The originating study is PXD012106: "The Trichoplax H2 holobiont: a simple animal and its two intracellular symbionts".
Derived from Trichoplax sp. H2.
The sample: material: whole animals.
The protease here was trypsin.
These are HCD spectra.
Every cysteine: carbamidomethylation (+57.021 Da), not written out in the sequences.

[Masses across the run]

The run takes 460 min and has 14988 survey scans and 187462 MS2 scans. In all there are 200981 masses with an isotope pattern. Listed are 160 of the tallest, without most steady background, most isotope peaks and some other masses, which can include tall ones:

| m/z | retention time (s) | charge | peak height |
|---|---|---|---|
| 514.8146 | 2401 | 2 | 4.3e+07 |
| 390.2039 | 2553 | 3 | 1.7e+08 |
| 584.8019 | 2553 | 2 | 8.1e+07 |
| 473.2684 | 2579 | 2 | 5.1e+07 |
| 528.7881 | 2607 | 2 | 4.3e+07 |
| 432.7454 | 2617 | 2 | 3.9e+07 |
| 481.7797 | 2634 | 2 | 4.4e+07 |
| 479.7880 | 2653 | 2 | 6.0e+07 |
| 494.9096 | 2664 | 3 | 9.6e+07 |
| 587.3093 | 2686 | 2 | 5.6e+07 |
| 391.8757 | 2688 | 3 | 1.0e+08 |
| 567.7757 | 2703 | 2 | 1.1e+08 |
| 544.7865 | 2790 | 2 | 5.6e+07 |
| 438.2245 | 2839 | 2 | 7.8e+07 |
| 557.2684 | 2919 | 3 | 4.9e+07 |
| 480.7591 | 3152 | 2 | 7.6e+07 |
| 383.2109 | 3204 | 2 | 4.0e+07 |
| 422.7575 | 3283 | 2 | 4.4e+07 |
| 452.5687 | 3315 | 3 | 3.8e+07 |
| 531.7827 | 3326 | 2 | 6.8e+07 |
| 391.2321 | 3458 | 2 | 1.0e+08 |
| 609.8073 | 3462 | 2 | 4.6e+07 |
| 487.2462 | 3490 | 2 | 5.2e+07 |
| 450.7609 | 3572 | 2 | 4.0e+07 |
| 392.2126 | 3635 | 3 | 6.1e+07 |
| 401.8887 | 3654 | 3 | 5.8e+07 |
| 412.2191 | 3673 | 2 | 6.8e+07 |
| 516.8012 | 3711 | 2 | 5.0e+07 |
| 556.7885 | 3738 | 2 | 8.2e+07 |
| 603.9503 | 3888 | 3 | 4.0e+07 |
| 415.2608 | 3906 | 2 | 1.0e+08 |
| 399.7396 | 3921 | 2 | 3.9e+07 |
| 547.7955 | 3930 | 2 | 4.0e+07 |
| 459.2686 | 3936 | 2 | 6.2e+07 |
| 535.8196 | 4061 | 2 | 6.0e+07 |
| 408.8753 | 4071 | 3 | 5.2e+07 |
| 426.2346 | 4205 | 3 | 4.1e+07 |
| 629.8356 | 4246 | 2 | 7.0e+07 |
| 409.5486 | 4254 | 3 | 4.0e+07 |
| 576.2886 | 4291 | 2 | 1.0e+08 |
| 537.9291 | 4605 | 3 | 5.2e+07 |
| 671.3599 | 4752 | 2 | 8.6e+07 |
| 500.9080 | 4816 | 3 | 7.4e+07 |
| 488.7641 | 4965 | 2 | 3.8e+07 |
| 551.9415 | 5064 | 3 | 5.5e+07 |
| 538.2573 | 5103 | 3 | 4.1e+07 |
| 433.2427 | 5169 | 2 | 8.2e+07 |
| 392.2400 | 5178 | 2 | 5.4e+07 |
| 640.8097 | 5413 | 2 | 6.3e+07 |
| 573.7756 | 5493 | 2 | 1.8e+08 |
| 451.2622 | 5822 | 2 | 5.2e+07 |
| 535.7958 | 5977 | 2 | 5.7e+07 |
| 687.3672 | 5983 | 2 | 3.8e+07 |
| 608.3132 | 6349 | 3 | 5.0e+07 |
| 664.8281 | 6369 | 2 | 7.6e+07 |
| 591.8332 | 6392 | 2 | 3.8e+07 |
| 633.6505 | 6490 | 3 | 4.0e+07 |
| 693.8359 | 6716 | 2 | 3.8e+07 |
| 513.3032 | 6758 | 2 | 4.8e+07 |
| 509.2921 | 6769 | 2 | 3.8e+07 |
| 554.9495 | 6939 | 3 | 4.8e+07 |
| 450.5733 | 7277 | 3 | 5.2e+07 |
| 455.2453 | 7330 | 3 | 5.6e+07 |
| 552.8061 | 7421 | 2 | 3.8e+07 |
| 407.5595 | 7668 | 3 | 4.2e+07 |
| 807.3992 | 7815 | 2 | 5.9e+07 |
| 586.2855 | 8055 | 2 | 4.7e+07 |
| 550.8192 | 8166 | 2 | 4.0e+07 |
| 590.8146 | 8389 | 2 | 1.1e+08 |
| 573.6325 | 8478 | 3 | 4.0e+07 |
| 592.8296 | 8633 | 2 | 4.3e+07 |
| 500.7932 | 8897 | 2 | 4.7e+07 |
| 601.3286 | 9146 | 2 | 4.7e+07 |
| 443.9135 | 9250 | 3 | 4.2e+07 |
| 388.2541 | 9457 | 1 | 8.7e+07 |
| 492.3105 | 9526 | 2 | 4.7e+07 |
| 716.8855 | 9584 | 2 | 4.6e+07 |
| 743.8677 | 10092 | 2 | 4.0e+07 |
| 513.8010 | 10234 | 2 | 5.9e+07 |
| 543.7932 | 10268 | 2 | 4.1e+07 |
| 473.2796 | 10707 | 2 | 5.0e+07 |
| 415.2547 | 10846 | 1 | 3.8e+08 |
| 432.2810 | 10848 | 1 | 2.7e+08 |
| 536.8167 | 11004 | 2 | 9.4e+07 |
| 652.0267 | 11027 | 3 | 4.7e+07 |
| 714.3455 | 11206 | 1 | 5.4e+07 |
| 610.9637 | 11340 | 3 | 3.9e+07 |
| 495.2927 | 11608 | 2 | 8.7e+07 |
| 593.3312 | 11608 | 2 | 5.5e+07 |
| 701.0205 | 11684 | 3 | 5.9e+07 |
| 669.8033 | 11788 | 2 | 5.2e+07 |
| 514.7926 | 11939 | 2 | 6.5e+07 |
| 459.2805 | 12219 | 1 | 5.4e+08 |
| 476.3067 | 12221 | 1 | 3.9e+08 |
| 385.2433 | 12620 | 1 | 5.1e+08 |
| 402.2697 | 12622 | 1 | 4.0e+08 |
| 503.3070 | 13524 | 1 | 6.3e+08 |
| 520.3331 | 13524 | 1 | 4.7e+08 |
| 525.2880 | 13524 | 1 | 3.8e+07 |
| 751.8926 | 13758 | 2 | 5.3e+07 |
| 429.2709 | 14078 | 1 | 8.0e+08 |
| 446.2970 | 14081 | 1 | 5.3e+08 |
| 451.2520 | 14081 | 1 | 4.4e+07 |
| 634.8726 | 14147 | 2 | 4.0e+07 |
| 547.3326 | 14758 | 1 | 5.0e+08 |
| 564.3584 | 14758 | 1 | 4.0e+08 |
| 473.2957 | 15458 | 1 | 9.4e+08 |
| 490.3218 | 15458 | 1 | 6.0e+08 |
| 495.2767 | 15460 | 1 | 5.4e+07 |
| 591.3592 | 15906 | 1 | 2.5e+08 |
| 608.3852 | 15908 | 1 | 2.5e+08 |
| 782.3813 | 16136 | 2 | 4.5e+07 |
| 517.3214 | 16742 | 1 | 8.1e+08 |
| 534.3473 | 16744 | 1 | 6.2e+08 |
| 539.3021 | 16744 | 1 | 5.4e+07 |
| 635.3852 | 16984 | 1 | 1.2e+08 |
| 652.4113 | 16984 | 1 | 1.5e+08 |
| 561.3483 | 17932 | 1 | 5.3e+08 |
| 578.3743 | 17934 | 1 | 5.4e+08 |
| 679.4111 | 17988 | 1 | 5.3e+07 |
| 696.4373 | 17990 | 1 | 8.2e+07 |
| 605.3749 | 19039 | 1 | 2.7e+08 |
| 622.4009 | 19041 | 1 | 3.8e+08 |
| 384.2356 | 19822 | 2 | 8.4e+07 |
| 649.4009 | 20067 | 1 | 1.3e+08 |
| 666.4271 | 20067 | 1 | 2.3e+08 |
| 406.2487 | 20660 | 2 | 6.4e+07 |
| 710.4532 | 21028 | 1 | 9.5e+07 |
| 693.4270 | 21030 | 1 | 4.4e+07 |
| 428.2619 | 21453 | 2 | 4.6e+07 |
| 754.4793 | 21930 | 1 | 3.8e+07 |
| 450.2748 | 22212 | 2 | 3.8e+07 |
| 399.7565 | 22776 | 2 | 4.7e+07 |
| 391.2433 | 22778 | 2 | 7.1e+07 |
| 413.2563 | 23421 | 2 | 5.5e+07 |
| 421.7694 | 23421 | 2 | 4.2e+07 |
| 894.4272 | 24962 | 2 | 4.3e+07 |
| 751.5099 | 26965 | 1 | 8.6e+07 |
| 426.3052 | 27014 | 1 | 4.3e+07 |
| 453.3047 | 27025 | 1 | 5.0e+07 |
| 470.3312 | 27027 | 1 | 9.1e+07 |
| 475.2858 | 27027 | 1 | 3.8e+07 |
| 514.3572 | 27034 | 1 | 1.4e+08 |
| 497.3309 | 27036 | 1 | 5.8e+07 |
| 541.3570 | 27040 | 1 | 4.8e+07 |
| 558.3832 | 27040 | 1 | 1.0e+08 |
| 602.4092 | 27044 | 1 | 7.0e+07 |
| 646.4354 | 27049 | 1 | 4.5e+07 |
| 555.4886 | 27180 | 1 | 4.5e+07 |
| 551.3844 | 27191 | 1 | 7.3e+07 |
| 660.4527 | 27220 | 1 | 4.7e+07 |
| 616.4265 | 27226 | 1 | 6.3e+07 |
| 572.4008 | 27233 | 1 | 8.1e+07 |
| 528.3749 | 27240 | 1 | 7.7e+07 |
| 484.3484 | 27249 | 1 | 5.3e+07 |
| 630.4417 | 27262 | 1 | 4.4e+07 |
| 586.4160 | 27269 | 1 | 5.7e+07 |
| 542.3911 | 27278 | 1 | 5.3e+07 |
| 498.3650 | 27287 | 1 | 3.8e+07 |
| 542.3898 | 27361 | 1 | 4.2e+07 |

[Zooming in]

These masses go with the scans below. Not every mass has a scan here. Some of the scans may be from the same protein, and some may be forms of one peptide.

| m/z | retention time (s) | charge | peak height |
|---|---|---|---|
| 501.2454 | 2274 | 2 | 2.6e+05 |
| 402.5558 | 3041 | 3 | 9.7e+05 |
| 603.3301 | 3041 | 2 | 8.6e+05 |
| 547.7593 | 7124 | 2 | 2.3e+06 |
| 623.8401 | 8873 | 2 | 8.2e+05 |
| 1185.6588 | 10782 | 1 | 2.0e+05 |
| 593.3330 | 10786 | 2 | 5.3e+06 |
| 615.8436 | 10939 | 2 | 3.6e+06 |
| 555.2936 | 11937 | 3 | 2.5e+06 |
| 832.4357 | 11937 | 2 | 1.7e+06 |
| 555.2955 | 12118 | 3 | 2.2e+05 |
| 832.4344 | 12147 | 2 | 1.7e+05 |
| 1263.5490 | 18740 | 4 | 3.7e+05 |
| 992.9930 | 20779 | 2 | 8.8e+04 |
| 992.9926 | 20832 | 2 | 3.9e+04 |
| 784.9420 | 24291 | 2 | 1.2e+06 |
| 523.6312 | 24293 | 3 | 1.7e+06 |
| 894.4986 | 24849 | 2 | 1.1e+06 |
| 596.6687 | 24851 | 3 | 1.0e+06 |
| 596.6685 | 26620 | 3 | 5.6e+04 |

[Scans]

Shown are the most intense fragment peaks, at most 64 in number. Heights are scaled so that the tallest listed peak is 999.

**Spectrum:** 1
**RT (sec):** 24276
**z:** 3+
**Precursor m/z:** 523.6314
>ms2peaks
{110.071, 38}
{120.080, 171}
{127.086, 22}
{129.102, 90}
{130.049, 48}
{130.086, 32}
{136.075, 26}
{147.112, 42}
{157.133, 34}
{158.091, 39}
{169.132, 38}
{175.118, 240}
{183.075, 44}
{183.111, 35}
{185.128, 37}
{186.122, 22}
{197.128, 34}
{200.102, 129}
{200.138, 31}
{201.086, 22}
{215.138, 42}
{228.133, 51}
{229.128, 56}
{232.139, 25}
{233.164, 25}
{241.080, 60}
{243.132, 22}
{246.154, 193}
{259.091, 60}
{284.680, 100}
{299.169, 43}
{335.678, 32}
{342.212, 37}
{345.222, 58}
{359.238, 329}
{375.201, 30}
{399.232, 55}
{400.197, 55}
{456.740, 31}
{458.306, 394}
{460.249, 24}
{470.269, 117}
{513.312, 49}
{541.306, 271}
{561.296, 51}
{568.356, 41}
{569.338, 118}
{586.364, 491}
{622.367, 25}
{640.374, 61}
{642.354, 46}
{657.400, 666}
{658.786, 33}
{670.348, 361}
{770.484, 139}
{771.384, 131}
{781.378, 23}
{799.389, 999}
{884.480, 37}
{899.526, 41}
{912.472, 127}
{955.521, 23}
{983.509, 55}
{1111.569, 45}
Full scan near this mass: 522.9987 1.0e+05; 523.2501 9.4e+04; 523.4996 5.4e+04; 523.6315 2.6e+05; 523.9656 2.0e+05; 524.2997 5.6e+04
Proposed peptide: RLEAAEEIAQVLAR (high)
Fragment matches: 127.086 [b2-NH3(2+)] | 157.133 [IA-CO internal] | 158.091 [y1-NH3] | 175.118 [y1] | 183.075 [EA-H2O internal] | 185.128 [IA internal] | 200.102 [AQ internal] | 200.138 [QV-CO internal] | 201.086 [EA internal] | 215.138 [LE-CO internal] | 228.133 [QV internal] | 229.128 [y2-NH3] | 241.080 [EE-H2O internal] | 243.132 [LE internal] | 246.154 [y2] | 259.091 [EE internal] | 299.169 [AQV internal] | 335.678 [b6(2+)] | 342.212 [y3-NH3] | 359.238 [y3] | 399.232 [b3] | 400.197 [b7(2+)] | 456.740 [b8(2+)] | 458.306 [y4] | 470.269 [b4] | 513.312 [a5] | 541.306 [b5] | 569.338 [y5-NH3] | 586.364 [y5] | 640.374 [y6-NH3] | 642.354 [a6] | 657.400 [y6] | 670.348 [b6] | 770.484 [y7] | 781.378 [b7-H2O] | 799.389 [b7] | 884.480 [a8] | 899.526 [y8] | 912.472 [b8] | 955.521 [a9] | 983.509 [b9] | 1111.569 [b10]

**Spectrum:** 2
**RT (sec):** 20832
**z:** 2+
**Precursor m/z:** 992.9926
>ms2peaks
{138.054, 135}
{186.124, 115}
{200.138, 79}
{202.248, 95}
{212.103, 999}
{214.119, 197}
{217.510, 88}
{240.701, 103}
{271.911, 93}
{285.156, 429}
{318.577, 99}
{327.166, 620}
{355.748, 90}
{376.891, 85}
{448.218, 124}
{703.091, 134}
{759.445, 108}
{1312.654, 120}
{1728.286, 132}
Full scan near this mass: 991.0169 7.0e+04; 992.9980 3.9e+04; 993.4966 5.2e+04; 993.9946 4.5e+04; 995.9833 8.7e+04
Proposed peptide: NVAYLPN[+0.9840]GQNVLM[+15.9949]NLPNP (low); else NVAYLPNGQNVLM[+15.9949]N[+0.9840]LPNP (very low); else NVAYLPNGQN[+0.9840]VLM[+15.9949]NLPNP (very low)
Fragment matches (top candidate): 186.124 [a2] | 212.103 [y2-H2O] | 214.119 [b2] | 285.156 [b3] | 327.166 [y3] | 448.218 [b4]

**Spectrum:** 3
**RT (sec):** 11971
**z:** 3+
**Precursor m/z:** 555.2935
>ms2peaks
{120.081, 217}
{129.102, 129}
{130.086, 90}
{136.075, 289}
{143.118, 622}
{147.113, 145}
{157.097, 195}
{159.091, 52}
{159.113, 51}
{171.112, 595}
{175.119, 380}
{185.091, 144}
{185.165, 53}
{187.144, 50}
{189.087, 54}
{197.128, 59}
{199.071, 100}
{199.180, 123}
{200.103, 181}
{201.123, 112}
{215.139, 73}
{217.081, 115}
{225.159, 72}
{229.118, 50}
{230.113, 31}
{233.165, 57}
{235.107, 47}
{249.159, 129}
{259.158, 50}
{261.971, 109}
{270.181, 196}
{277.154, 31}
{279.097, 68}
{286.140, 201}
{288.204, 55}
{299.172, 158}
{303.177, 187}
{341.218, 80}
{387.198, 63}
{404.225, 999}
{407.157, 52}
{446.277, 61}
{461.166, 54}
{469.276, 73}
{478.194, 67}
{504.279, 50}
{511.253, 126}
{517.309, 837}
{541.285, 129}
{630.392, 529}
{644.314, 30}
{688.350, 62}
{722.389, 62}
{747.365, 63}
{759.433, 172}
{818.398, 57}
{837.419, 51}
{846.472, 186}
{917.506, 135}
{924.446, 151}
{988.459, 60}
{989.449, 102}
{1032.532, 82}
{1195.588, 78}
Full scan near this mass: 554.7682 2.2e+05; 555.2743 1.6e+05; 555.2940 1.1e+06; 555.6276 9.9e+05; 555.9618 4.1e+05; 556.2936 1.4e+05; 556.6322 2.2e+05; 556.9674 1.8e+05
Proposed peptide: AVVAQYDASELITQR (high)
Fragment matches: 136.075 [imm. Y] | 143.118 [a2] | 171.112 [b2] | 175.119 [y1] | 187.144 [IT-CO internal] | 189.087 [SE-CO internal] | 197.128 [IT-H2O internal] | 199.071 [SE-H2O internal] | 200.103 [AQ internal] | 215.139 [IT internal] | 217.081 [SE internal] | 230.113 [TQ internal] | 259.158 [y4(2+)] | 270.181 [b3] | 279.097 [YD internal] | 299.172 [VAQ internal] | 303.177 [y2] | 341.218 [b4] | 387.198 [y3-NH3] | 404.225 [y3] | 407.157 [QYD internal] | 469.276 [b5] | 478.194 [AQYD internal] | 517.309 [y4] | 630.392 [y5] | 747.365 [b7] | 759.433 [y6] | 818.398 [b8] | 846.472 [y7] | 917.506 [y8] | 1032.532 [y9] | 1195.588 [y10]

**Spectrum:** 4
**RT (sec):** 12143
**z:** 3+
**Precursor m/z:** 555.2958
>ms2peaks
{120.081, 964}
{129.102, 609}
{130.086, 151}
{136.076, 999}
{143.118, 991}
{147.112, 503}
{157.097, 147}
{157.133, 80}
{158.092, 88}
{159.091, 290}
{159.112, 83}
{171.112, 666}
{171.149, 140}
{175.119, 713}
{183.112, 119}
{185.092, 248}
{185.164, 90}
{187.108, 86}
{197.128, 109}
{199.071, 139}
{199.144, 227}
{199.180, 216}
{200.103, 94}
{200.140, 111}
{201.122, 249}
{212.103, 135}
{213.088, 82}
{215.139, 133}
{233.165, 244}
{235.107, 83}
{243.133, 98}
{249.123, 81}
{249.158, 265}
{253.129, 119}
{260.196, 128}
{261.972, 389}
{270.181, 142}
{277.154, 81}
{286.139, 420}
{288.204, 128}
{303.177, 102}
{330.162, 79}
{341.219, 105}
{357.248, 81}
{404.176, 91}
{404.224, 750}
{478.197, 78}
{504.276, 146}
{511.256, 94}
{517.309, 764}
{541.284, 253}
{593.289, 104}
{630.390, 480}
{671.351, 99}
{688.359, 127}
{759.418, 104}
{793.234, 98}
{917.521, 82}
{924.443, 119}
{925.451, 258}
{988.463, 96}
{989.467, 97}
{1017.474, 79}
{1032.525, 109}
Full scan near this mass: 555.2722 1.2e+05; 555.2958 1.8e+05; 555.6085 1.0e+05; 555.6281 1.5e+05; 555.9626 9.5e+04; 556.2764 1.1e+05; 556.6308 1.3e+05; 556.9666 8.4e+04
The same precursor as scan 3, but 3 min later. Recurring here: that scan's b3, b4, y1, y2, y3, y4, y5 and y9.
Proposed peptide: AVVAQYDASELITQR (high)
Fragment matches: 136.076 [imm. Y] | 143.118 [a2] | 158.092 [y1-NH3] | 171.112 [b2] | 175.119 [y1] | 270.181 [b3] | 303.177 [y2] | 341.219 [b4] | 404.224 [y3] | 517.309 [y4] | 630.390 [y5] | 1032.525 [y9]

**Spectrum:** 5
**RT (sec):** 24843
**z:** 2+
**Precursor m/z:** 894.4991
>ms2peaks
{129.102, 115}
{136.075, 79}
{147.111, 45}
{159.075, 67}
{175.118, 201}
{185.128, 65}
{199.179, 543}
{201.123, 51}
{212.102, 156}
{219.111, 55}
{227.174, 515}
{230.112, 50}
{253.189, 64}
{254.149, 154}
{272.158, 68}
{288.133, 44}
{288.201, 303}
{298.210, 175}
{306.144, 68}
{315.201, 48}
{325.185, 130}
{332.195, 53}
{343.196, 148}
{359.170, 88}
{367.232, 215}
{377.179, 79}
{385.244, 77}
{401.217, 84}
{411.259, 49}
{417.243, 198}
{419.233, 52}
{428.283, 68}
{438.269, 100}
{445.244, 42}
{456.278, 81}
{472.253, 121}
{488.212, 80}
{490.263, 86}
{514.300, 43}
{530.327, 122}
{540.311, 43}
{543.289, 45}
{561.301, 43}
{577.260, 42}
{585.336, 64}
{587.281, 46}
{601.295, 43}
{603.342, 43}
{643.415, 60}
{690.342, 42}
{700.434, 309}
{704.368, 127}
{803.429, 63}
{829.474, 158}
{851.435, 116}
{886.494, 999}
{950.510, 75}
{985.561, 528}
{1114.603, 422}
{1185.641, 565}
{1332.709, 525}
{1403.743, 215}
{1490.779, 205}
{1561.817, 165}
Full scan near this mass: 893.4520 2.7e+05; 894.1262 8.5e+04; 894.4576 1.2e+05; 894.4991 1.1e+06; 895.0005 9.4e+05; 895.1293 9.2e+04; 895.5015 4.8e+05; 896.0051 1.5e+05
Proposed peptide: LLASAFAEVGEGLIELR (high)
Fragment matches: 159.075 [AS internal] | 175.118 [y1] | 185.128 [LA internal] | 199.179 [a2] | 212.102 [ASA-H2O internal] | 219.111 [AF internal] | 227.174 [b2] | 230.112 [ASA internal] | 254.149 [LAS-H2O internal] | 272.158 [LAS internal] | 288.133 [SAF-H2O internal] | 288.201 [y2] | 298.210 [b3] | 306.144 [SAF internal] | 343.196 [LASA internal] | 367.232 [b4-H2O] | 377.179 [ASAF internal] | 385.244 [b4] | 417.243 [y3] | 428.283 [a5] | 438.269 [b5-H2O] | 456.278 [b5] | 530.327 [y4] | 585.336 [b6-H2O] | 603.342 [b6] | 643.415 [y5] | 700.434 [y6] | 803.429 [b8] | 829.474 [y7] | 886.494 [y8] | 985.561 [y9] | 1114.603 [y10] | 1185.641 [y11] | 1332.709 [y12] | 1403.743 [y13] | 1490.779 [y14] | 1561.817 [y15]

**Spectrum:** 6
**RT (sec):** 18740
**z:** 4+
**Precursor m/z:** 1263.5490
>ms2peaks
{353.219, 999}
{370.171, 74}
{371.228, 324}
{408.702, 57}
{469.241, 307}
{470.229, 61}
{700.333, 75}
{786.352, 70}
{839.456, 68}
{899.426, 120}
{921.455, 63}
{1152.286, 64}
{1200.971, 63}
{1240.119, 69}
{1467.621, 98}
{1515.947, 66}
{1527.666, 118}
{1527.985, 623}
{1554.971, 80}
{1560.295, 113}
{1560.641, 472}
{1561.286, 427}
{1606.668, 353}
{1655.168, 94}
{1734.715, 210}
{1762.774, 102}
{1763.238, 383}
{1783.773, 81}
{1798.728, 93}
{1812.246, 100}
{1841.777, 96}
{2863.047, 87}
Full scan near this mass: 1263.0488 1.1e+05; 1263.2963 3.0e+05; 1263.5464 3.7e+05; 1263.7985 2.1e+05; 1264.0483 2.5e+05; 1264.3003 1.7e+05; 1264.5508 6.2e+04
Proposed peptide: not identified

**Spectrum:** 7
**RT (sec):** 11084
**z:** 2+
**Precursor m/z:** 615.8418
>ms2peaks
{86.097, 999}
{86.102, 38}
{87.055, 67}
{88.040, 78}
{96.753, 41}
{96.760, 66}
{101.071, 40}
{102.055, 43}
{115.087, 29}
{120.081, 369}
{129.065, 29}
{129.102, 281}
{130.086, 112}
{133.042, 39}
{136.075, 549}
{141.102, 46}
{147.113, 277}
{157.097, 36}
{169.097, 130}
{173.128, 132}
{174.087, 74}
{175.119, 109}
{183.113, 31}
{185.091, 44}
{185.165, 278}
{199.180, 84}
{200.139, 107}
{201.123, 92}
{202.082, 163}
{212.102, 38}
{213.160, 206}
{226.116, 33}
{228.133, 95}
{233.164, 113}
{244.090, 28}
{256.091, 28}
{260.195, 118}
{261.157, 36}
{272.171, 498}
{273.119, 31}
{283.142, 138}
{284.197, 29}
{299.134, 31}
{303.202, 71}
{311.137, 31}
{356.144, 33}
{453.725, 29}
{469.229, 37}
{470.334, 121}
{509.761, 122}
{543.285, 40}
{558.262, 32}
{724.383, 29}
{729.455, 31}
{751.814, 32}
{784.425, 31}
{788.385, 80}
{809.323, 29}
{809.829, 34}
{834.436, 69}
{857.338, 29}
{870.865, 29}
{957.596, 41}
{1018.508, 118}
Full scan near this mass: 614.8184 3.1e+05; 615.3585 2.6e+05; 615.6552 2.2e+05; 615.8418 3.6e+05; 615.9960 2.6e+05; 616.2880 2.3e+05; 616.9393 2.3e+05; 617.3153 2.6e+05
Proposed peptide: VLPSITNEVMK (fairly high)
Fragment matches: 86.097 [imm. L/I] | 87.055 [imm. N] | 102.055 [imm. E] | 129.102 [y1-H2O] | 130.086 [y1-NH3] | 147.113 [y1] | 185.165 [a2] | 213.160 [b2] | 509.761 [y9(2+)] | 834.436 [y7] | 1018.508 [y9]

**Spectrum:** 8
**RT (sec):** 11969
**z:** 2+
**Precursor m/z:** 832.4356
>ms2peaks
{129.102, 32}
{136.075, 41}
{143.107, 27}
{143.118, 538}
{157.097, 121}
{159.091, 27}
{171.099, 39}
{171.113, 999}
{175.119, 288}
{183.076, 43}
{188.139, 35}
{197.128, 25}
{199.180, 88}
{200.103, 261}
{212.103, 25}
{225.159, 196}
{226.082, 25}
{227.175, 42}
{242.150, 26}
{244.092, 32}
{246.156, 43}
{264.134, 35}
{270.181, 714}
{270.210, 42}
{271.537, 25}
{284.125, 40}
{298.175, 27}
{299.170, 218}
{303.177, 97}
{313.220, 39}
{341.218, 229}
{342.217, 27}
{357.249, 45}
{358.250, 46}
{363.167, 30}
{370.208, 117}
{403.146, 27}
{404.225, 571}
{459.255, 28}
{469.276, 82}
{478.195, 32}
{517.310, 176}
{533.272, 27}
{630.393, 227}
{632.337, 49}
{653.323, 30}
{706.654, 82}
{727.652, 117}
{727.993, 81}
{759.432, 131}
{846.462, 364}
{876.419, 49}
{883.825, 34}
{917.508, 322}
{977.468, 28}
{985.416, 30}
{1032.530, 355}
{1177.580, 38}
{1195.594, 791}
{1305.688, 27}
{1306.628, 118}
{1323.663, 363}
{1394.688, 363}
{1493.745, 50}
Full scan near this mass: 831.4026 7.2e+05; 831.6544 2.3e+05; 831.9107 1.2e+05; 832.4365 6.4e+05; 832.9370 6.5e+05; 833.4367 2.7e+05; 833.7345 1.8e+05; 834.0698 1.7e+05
Same neutral mass as scan 3, at another charge and at about the same time. Shared peaks include scan 3's y3, y4, y5, y6, y7, y8, y9 and y10.
Proposed peptide: AVVAQYDASELITQR (high)
Fragment matches: 136.075 [imm. Y] | 143.118 [a2] | 171.113 [b2] | 175.119 [y1] | 199.180 [LI-CO internal] | 200.103 [AQ internal] | 227.175 [LI internal] | 270.181 [b3] | 299.170 [VAQ internal] | 303.177 [y2] | 313.220 [a4] | 341.218 [b4] | 363.167 [AQY internal] | 403.146 [DASE internal] | 404.225 [y3] | 459.255 [y8(2+)] | 469.276 [b5] | 478.195 [AQYD internal] | 517.310 [y4] | 630.393 [y5] | 632.337 [b6] | 653.323 [y11-H2O(2+)] | 759.432 [y6] | 846.462 [y7] | 917.508 [y8] | 1032.530 [y9] | 1177.580 [y10-H2O] | 1195.594 [y10] | 1306.628 [y11-NH3] | 1323.663 [y11] | 1394.688 [y12] | 1493.745 [y13]

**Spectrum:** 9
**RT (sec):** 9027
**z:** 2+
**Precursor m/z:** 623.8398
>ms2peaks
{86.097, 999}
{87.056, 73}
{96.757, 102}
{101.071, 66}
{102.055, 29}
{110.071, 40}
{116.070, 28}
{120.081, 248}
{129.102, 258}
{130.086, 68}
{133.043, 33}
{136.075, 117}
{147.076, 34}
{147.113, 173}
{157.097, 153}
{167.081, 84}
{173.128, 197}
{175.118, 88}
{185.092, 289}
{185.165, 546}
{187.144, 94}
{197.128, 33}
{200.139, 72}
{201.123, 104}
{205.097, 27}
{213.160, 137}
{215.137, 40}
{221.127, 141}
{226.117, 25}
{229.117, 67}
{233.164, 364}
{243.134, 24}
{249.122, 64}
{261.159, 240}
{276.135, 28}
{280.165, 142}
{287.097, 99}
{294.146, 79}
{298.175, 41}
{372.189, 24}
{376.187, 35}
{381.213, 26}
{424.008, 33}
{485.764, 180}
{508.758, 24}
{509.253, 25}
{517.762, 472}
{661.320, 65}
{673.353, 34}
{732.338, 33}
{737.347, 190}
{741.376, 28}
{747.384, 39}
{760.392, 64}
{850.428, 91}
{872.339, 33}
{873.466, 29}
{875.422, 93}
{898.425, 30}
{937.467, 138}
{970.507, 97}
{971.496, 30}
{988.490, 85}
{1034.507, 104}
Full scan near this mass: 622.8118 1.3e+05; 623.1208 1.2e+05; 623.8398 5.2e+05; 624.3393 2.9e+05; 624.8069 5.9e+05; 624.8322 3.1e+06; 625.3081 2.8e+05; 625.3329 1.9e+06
Relative to scan 7, this peptide measures about 16.00 Da heavier. Shared peaks include scan 7's b2 and y1. Shifted by that mass, divided by the ion's charge: scan 7's y7 to 850.428, y9 to 1034.507, y9(2+) to 517.762.
Proposed peptide: VLPSITNEVM[+15.9949]K (high)
Fragment matches: 86.097 [imm. L/I] | 87.056 [imm. N] | 102.055 [imm. E] | 129.102 [y1-H2O] | 130.086 [y1-NH3] | 147.113 [y1] | 157.097 [PS-CO internal] | 167.081 [PS-H2O internal] | 173.128 [SI-CO internal] | 185.092 [PS internal] | 185.165 [a2] | 187.144 [IT-CO internal] | 197.128 [IT-H2O internal] | 201.123 [SI internal] | 213.160 [b2] | 215.137 [IT internal] | 229.117 [EV internal] | 276.135 [y2-H2O] | 280.165 [LPS-H2O internal] | 294.146 [y2] | 298.175 [LPS internal] | 376.187 [y3-NH3] | 485.764 [y9-CH4SO(2+)] | 508.758 [y9-H2O(2+)] | 509.253 [y9-NH3(2+)] | 517.762 [y9(2+)] | 673.353 [y6-CH4SO] | 737.347 [y6] | 850.428 [y7] | 873.466 [y8-CH4SO] | 937.467 [y8] | 1034.507 [y9]

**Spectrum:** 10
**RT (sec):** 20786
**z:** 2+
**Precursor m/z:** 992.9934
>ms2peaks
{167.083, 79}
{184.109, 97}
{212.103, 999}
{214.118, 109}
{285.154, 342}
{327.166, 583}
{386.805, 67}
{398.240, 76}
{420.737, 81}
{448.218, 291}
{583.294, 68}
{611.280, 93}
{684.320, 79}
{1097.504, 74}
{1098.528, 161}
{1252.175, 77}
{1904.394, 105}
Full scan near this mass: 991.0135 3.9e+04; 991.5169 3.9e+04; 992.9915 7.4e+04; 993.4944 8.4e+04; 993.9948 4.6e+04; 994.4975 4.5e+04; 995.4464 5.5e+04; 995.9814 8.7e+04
Proposed peptide: NVAYLPN[+0.9840]GQNVLM[+15.9949]NLPNP (low); else NVAYLPNGQNVLM[+15.9949]N[+0.9840]LPNP (very low); else NVAYLPNGQN[+0.9840]VLM[+15.9949]NLPNP (very low)
Fragment matches (top candidate): 212.103 [y2-H2O] | 214.118 [b2] | 285.154 [b3] | 327.166 [y3] | 448.218 [b4] | 611.280 [PN[+0.9840]GQNV internal]

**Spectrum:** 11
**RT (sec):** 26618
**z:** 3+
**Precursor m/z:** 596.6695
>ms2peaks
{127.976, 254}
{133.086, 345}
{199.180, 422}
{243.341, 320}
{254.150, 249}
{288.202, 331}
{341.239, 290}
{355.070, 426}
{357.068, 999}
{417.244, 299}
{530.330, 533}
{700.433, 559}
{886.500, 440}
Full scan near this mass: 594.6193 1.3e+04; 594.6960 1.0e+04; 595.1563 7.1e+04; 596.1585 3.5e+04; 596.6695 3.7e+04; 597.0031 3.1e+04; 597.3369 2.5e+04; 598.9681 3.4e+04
The same neutral mass as scan 5, in a different charge state, but 30 min later. Recurring here: that scan's y2, y3, y4, y6 and y8.
Proposed peptide: LLASAFAEVGEGLIELR (fairly high)
Fragment matches: 199.180 [a2] | 288.202 [y2] | 417.244 [y3] | 530.330 [y4] | 700.433 [y6] | 886.500 [y8]

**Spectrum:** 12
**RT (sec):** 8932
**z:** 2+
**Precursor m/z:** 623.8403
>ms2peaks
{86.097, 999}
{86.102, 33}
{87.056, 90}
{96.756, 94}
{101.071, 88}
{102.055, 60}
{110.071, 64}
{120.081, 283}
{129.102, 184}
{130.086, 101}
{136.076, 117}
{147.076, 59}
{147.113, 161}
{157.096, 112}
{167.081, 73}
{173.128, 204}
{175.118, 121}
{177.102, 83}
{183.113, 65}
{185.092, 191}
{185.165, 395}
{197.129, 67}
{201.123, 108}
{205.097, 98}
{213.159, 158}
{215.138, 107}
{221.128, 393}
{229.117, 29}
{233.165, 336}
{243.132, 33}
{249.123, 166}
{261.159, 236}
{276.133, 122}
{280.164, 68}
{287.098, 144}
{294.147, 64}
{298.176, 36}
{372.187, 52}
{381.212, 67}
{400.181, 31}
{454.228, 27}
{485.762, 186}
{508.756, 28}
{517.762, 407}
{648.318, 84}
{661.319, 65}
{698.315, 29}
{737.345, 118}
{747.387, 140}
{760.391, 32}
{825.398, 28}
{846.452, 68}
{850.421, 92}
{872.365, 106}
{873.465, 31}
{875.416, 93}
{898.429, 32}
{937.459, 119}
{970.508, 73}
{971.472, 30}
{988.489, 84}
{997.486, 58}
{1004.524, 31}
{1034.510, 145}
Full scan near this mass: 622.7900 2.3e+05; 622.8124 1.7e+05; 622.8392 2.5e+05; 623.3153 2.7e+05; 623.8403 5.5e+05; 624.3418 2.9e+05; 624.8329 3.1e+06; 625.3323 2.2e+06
Same precursor as scan 9, but 2 min earlier. The peaks in common include scan 9's b2, y1, y2, y6, y7, y8, y9 and y9(2+).
Proposed peptide: VLPSITNEVM[+15.9949]K (high)
Fragment matches: 86.097 [imm. L/I] | 87.056 [imm. N] | 102.055 [imm. E] | 129.102 [y1-H2O] | 130.086 [y1-NH3] | 147.113 [y1] | 185.165 [a2] | 213.159 [b2] | 280.164 [LPS-H2O internal] | 294.147 [y2] | 298.176 [LPS internal] | 485.762 [y9-CH4SO(2+)] | 508.756 [y9-H2O(2+)] | 517.762 [y9(2+)] | 737.345 [y6] | 850.421 [y7] | 873.465 [y8-CH4SO] | 937.459 [y8] | 1034.510 [y9]

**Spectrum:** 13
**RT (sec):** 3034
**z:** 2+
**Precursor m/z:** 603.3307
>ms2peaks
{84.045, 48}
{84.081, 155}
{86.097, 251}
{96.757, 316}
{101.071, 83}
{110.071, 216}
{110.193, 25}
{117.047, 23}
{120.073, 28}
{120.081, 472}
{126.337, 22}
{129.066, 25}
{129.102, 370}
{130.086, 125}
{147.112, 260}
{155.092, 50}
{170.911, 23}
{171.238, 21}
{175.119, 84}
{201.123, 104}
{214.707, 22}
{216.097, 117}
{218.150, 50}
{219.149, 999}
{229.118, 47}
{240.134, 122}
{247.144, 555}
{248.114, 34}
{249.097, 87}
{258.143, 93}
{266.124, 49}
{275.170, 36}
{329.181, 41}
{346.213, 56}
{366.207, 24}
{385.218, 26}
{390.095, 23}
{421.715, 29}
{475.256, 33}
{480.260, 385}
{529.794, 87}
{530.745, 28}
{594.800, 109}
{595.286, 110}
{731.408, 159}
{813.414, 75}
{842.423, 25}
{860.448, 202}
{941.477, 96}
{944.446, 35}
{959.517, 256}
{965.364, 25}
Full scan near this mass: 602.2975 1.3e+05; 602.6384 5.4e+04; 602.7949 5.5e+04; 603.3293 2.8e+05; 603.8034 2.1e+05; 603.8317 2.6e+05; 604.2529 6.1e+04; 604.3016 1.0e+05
Proposed peptide: FVVEKAEQQK (high)
Fragment matches: 84.045 [imm. E-H2O] | 84.081 [imm. K-NH3] | 101.071 [imm. Q] | 120.081 [imm. F] | 129.102 [y1-H2O] | 130.086 [y1-NH3] | 147.112 [y1] | 201.123 [VE-CO internal] | 219.149 [a2] | 229.118 [VE internal] | 247.144 [b2] | 258.143 [y2-NH3] | 275.170 [y2] | 329.181 [b6-NH3(2+)] | 346.213 [b3] | 366.207 [y6(2+)] | 385.218 [y3-H2O] | 421.715 [y7-H2O(2+)] | 475.256 [b4] | 480.260 [y8(2+)] | 529.794 [y9(2+)] | 731.408 [y6] | 842.423 [y7-H2O] | 860.448 [y7] | 959.517 [y8]

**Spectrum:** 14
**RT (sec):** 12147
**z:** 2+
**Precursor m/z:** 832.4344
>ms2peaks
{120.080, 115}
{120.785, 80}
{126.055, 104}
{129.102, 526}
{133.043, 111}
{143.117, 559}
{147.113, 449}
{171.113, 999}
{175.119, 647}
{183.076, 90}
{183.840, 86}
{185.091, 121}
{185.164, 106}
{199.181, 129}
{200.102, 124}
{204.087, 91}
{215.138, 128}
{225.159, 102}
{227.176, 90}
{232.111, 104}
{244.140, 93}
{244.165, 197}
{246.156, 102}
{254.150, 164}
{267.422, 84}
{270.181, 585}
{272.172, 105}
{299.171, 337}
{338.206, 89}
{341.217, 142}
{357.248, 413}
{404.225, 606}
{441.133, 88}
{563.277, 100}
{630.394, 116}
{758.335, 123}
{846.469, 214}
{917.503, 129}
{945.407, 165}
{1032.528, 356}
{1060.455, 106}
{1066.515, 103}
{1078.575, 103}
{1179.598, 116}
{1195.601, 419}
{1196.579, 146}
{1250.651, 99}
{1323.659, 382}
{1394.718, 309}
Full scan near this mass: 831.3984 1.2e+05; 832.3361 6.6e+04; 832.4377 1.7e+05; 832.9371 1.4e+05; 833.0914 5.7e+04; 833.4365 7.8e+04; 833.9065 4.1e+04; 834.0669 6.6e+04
Same precursor as scan 8, but 3 min later. Recurring here: that scan's y1, y3, y5, y7, y8, y9, y10 and y11.
Proposed peptide: AVVAQYDASELITQR (high)
Fragment matches: 143.117 [a2] | 171.113 [b2] | 175.119 [y1] | 199.181 [LI-CO internal] | 200.102 [AQ internal] | 215.138 [IT internal] | 227.176 [LI internal] | 270.181 [b3] | 299.171 [VAQ internal] | 341.217 [b4] | 404.225 [y3] | 630.394 [y5] | 846.469 [y7] | 917.503 [y8] | 1032.528 [y9] | 1195.601 [y10] | 1323.659 [y11]

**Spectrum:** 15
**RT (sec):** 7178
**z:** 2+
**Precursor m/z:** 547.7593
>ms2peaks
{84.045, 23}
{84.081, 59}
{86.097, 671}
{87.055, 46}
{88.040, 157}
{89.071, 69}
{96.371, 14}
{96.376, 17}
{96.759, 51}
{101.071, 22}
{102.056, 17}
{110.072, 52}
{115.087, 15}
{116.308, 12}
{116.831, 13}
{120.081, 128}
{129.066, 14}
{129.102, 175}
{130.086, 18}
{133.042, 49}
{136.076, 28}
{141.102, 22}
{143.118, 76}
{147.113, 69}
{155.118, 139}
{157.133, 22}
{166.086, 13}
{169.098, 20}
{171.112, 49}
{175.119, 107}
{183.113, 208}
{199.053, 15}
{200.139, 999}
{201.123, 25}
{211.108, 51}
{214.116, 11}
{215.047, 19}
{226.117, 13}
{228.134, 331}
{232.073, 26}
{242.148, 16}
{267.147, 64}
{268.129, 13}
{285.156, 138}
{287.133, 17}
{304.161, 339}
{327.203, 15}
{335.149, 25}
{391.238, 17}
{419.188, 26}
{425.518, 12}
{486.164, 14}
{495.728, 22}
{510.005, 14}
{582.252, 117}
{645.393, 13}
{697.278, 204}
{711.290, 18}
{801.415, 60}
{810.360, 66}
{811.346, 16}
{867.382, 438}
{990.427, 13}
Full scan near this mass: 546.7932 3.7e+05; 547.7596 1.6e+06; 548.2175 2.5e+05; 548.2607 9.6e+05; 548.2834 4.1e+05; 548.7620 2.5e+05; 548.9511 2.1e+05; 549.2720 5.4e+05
Proposed peptide: NLGIDYDER (high)
Fragment matches: 84.045 [imm. E-H2O] | 86.097 [imm. L/I] | 87.055 [a1] | 88.040 [imm. D] | 102.056 [imm. E] | 136.076 [imm. Y] | 143.118 [LG-CO internal] | 171.112 [LG internal] | 175.119 [y1] | 200.139 [a2] | 211.108 [b2-NH3] | 228.134 [b2] | 267.147 [b3-H2O] | 268.129 [b3-NH3] | 285.156 [b3] | 287.133 [y2-NH3] | 304.161 [y2] | 419.188 [y3] | 582.252 [y4] | 697.278 [y5] | 810.360 [y6] | 867.382 [y7]

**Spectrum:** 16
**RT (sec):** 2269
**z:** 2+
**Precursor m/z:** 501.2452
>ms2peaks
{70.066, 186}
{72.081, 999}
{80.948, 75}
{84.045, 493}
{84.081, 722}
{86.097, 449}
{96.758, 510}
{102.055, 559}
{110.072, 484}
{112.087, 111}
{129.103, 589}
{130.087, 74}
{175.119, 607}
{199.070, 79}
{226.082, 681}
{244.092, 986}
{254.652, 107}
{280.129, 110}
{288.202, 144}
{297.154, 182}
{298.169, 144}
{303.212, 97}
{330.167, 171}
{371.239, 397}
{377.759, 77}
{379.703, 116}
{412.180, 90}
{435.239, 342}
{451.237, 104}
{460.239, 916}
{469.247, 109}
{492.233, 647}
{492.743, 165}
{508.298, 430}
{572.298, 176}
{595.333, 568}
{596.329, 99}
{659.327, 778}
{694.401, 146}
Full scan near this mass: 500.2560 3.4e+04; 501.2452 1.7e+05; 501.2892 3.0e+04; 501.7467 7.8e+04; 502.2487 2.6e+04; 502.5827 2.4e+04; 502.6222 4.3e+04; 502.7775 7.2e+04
Proposed peptide: ENVSHM[+15.9949]IR (high)
Fragment matches: 72.081 [imm. V] | 84.045 [imm. E-H2O] | 86.097 [imm. L/I] | 102.055 [a1] | 110.072 [imm. H] | 112.087 [imm. R-NH3] | 175.119 [y1] | 226.082 [b2-H2O] | 244.092 [b2] | 288.202 [y2] | 298.169 [y5-CH4SO(2+)] | 330.167 [y5(2+)] | 371.239 [y3-CH4SO] | 379.703 [y6(2+)] | 412.180 [b4-H2O] | 435.239 [y3] | 469.247 [precursor-CH4SO(2+)] | 492.233 [precursor-H2O(2+)] | 508.298 [y4-CH4SO] | 572.298 [y4] | 595.333 [y5-CH4SO] | 659.327 [y5] | 694.401 [y6-CH4SO]

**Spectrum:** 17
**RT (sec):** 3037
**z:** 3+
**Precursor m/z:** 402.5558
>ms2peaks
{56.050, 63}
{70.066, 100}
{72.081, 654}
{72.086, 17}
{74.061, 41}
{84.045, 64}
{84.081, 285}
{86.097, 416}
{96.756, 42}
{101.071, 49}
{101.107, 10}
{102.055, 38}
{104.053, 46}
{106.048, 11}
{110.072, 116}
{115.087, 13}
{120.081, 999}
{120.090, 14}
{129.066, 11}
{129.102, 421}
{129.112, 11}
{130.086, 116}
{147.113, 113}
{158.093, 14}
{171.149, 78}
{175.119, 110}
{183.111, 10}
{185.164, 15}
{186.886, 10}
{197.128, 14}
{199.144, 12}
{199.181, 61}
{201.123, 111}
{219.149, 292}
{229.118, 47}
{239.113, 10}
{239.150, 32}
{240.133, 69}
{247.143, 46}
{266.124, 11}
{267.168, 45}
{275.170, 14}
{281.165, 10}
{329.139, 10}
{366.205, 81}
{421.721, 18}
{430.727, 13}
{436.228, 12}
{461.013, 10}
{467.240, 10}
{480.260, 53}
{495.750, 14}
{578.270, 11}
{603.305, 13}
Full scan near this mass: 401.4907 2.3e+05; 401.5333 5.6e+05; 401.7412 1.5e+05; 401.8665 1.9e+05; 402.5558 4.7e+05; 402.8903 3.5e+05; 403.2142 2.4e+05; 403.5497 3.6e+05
Same neutral mass as scan 13, in a different charge state and at about the same time. The peaks in common include that scan's b2, y1, y2, y6(2+) and y8(2+).
Proposed peptide: FVVEKAEQQK (high)
Fragment matches: 72.081 [imm. V] | 74.061 [y1(2+)] | 84.045 [imm. E-H2O] | 84.081 [imm. K-NH3] | 101.071 [imm. Q] | 101.107 [imm. K] | 102.055 [imm. E] | 120.081 [imm. F] | 129.102 [y1-H2O] | 130.086 [y1-NH3] | 147.113 [y1] | 171.149 [VV-CO internal] | 199.144 [VV internal] | 201.123 [VE-CO internal] | 219.149 [a2] | 229.118 [VE internal] | 247.143 [b2] | 275.170 [y2] | 366.205 [y6(2+)] | 421.721 [y7-H2O(2+)] | 430.727 [y7(2+)] | 480.260 [y8(2+)] | 603.305 [y5]

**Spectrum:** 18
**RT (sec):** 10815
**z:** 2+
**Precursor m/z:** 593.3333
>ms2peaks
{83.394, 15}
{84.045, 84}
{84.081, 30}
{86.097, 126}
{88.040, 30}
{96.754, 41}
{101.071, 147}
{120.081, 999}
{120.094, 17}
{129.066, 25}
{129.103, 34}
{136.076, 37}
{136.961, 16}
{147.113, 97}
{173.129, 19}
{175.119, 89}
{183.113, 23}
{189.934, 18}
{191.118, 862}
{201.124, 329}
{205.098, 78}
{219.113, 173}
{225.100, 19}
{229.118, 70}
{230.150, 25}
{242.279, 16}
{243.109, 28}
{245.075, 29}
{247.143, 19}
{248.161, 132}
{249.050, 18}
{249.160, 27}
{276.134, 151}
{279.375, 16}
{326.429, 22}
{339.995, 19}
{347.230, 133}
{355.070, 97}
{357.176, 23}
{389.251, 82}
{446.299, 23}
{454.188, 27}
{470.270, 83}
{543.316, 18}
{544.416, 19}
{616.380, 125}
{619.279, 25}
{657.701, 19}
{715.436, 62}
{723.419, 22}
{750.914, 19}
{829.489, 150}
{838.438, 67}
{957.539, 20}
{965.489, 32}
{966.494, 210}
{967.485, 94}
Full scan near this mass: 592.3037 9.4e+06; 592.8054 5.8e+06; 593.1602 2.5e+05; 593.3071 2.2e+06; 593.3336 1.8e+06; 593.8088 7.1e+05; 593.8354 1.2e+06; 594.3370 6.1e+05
Proposed peptide: DLQNVNITIR (high)
Fragment matches: 84.045 [imm. Q-NH3] | 86.097 [imm. L/I] | 88.040 [a1] | 101.071 [imm. Q] | 175.119 [y1] | 201.124 [a2] | 229.118 [b2] | 357.176 [b3] | 389.251 [y3] | 454.188 [b4-NH3] | 470.270 [y8-H2O(2+)] | 616.380 [y5] | 715.436 [y6] | 829.489 [y7] | 957.539 [y8]
Looks chimeric with: AFGADEFVVTK/2 at m/z 592.30, with 147.113 [y1] | 219.113 [b2] | 248.161 [y2] | 276.134 [b3] | 347.230 [y3] | 446.299 [y4] | 965.489 [y9]

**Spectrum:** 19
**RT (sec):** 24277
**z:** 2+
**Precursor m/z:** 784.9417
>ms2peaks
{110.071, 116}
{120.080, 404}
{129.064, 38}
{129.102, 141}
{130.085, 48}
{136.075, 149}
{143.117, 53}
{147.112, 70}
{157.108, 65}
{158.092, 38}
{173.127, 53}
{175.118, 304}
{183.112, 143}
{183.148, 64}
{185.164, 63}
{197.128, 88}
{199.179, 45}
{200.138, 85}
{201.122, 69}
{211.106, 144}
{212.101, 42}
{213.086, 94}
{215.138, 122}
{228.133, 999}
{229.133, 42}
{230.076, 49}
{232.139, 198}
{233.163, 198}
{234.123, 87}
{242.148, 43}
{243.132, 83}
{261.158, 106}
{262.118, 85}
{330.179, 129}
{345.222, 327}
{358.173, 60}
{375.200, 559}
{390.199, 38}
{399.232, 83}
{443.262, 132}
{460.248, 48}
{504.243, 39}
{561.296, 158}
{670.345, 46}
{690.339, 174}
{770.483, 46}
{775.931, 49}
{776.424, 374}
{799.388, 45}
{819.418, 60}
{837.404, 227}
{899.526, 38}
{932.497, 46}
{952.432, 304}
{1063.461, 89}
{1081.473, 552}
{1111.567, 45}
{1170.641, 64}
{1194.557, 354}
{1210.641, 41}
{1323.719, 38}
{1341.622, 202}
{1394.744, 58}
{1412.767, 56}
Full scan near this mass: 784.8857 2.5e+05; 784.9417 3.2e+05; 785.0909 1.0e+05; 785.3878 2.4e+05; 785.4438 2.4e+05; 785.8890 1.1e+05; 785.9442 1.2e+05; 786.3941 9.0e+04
Same neutral mass as scan 1, in a different charge state and at about the same time. The peaks in common include that scan's b3, b6, b7, b10, y1, y7 and y8.
Proposed peptide: RLEAAEEIAQVLAR (high)
Fragment matches: 157.108 [y1-H2O] | 158.092 [y1-NH3] | 175.118 [y1] | 399.232 [b3] | 670.345 [b6] | 770.483 [y7] | 775.931 [precursor-H2O(2+)] | 776.424 [precursor-NH3(2+)] | 799.388 [b7] | 899.526 [y8] | 1111.567 [b10] | 1170.641 [y11] | 1210.641 [b11] | 1323.719 [b12] | 1394.744 [b13] | 1412.767 [y13]

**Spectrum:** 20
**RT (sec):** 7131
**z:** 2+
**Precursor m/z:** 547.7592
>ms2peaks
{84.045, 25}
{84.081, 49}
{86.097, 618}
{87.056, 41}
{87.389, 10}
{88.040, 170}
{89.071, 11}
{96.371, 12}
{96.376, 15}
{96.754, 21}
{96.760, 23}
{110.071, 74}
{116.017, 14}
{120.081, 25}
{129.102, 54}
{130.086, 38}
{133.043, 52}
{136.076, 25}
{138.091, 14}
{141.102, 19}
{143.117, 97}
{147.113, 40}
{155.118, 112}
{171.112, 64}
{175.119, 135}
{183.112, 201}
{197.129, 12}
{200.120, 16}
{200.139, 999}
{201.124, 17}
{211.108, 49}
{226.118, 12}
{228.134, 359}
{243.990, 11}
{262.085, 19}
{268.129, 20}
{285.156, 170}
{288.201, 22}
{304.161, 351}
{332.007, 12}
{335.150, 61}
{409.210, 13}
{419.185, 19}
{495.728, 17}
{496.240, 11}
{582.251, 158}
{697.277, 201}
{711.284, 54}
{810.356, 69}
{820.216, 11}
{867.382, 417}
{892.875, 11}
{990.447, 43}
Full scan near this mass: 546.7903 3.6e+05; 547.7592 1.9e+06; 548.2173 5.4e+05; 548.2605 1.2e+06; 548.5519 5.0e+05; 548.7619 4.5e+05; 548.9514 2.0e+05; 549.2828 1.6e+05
The same precursor as scan 15. Shared peaks include scan 15's b3, y1, y2, y3, y4, y5, y6 and y7.
Proposed peptide: NLGIDYDER (high)
Fragment matches: 84.045 [imm. E-H2O] | 86.097 [imm. L/I] | 87.056 [a1] | 88.040 [imm. D] | 136.076 [imm. Y] | 143.117 [LG-CO internal] | 171.112 [LG internal] | 175.119 [y1] | 200.139 [a2] | 211.108 [b2-NH3] | 228.134 [b2] | 268.129 [b3-NH3] | 285.156 [b3] | 304.161 [y2] | 419.185 [y3] | 496.240 [b5-NH3] | 582.251 [y4] | 697.277 [y5] | 810.356 [y6] | 867.382 [y7]

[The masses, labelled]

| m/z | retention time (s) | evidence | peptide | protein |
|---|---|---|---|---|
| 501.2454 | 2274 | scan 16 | ENVSHM[+15.9949]IR | Prohibitin (B3S840) |
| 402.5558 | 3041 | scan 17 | FVVEKAEQQK | Prohibitin (B3S840) |
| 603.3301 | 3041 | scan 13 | FVVEKAEQQK | Prohibitin (B3S840) |
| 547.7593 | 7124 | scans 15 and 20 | NLGIDYDER | Prohibitin (B3S840) |
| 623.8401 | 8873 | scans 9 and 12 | VLPSITNEVM[+15.9949]K | Prohibitin (B3S840) |
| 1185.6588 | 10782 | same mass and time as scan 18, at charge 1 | DLQNVNITIR | Prohibitin (B3S840) |
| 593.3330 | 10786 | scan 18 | DLQNVNITIR | Prohibitin (B3S840) |
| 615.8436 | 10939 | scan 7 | VLPSITNEVMK | Prohibitin (B3S840) |
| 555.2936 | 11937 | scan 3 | AVVAQYDASELITQR | Prohibitin (B3S840) |
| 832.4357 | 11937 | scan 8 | AVVAQYDASELITQR | Prohibitin (B3S840) |
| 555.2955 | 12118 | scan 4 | AVVAQYDASELITQR | Prohibitin (B3S840) |
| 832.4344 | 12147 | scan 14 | AVVAQYDASELITQR | Prohibitin (B3S840) |
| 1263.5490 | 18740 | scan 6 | not assigned | - |
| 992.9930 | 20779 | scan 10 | NVAYLPN[+0.9840]GQNVLM[+15.9949]NLPNP (only a guess) | Prohibitin (B3S840), if the peptide is right |
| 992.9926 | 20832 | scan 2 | NVAYLPN[+0.9840]GQNVLM[+15.9949]NLPNP (only a guess) | Prohibitin (B3S840), if the peptide is right |
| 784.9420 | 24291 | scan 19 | RLEAAEEIAQVLAR | Prohibitin (B3S840) |
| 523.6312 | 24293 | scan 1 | RLEAAEEIAQVLAR | Prohibitin (B3S840) |
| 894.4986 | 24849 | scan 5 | LLASAFAEVGEGLIELR | Prohibitin (B3S840) |
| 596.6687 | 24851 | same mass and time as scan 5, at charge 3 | LLASAFAEVGEGLIELR | Prohibitin (B3S840) |
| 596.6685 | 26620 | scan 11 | LLASAFAEVGEGLIELR | Prohibitin (B3S840) |

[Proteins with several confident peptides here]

- Scans 1, 3, 4, 5, 7, 8, 9, 11, 12, 13, 14, 15, 16, 17, 18, 19 and 20: 8 peptides of Prohibitin (TRIADDRAFT_64271, B3S840, Trichoplax adhaerens). These scans cover residues 84-93, 109-151, 198-207 and 223-253 of its 273 residues. Scans 2 and 10 may belong here too.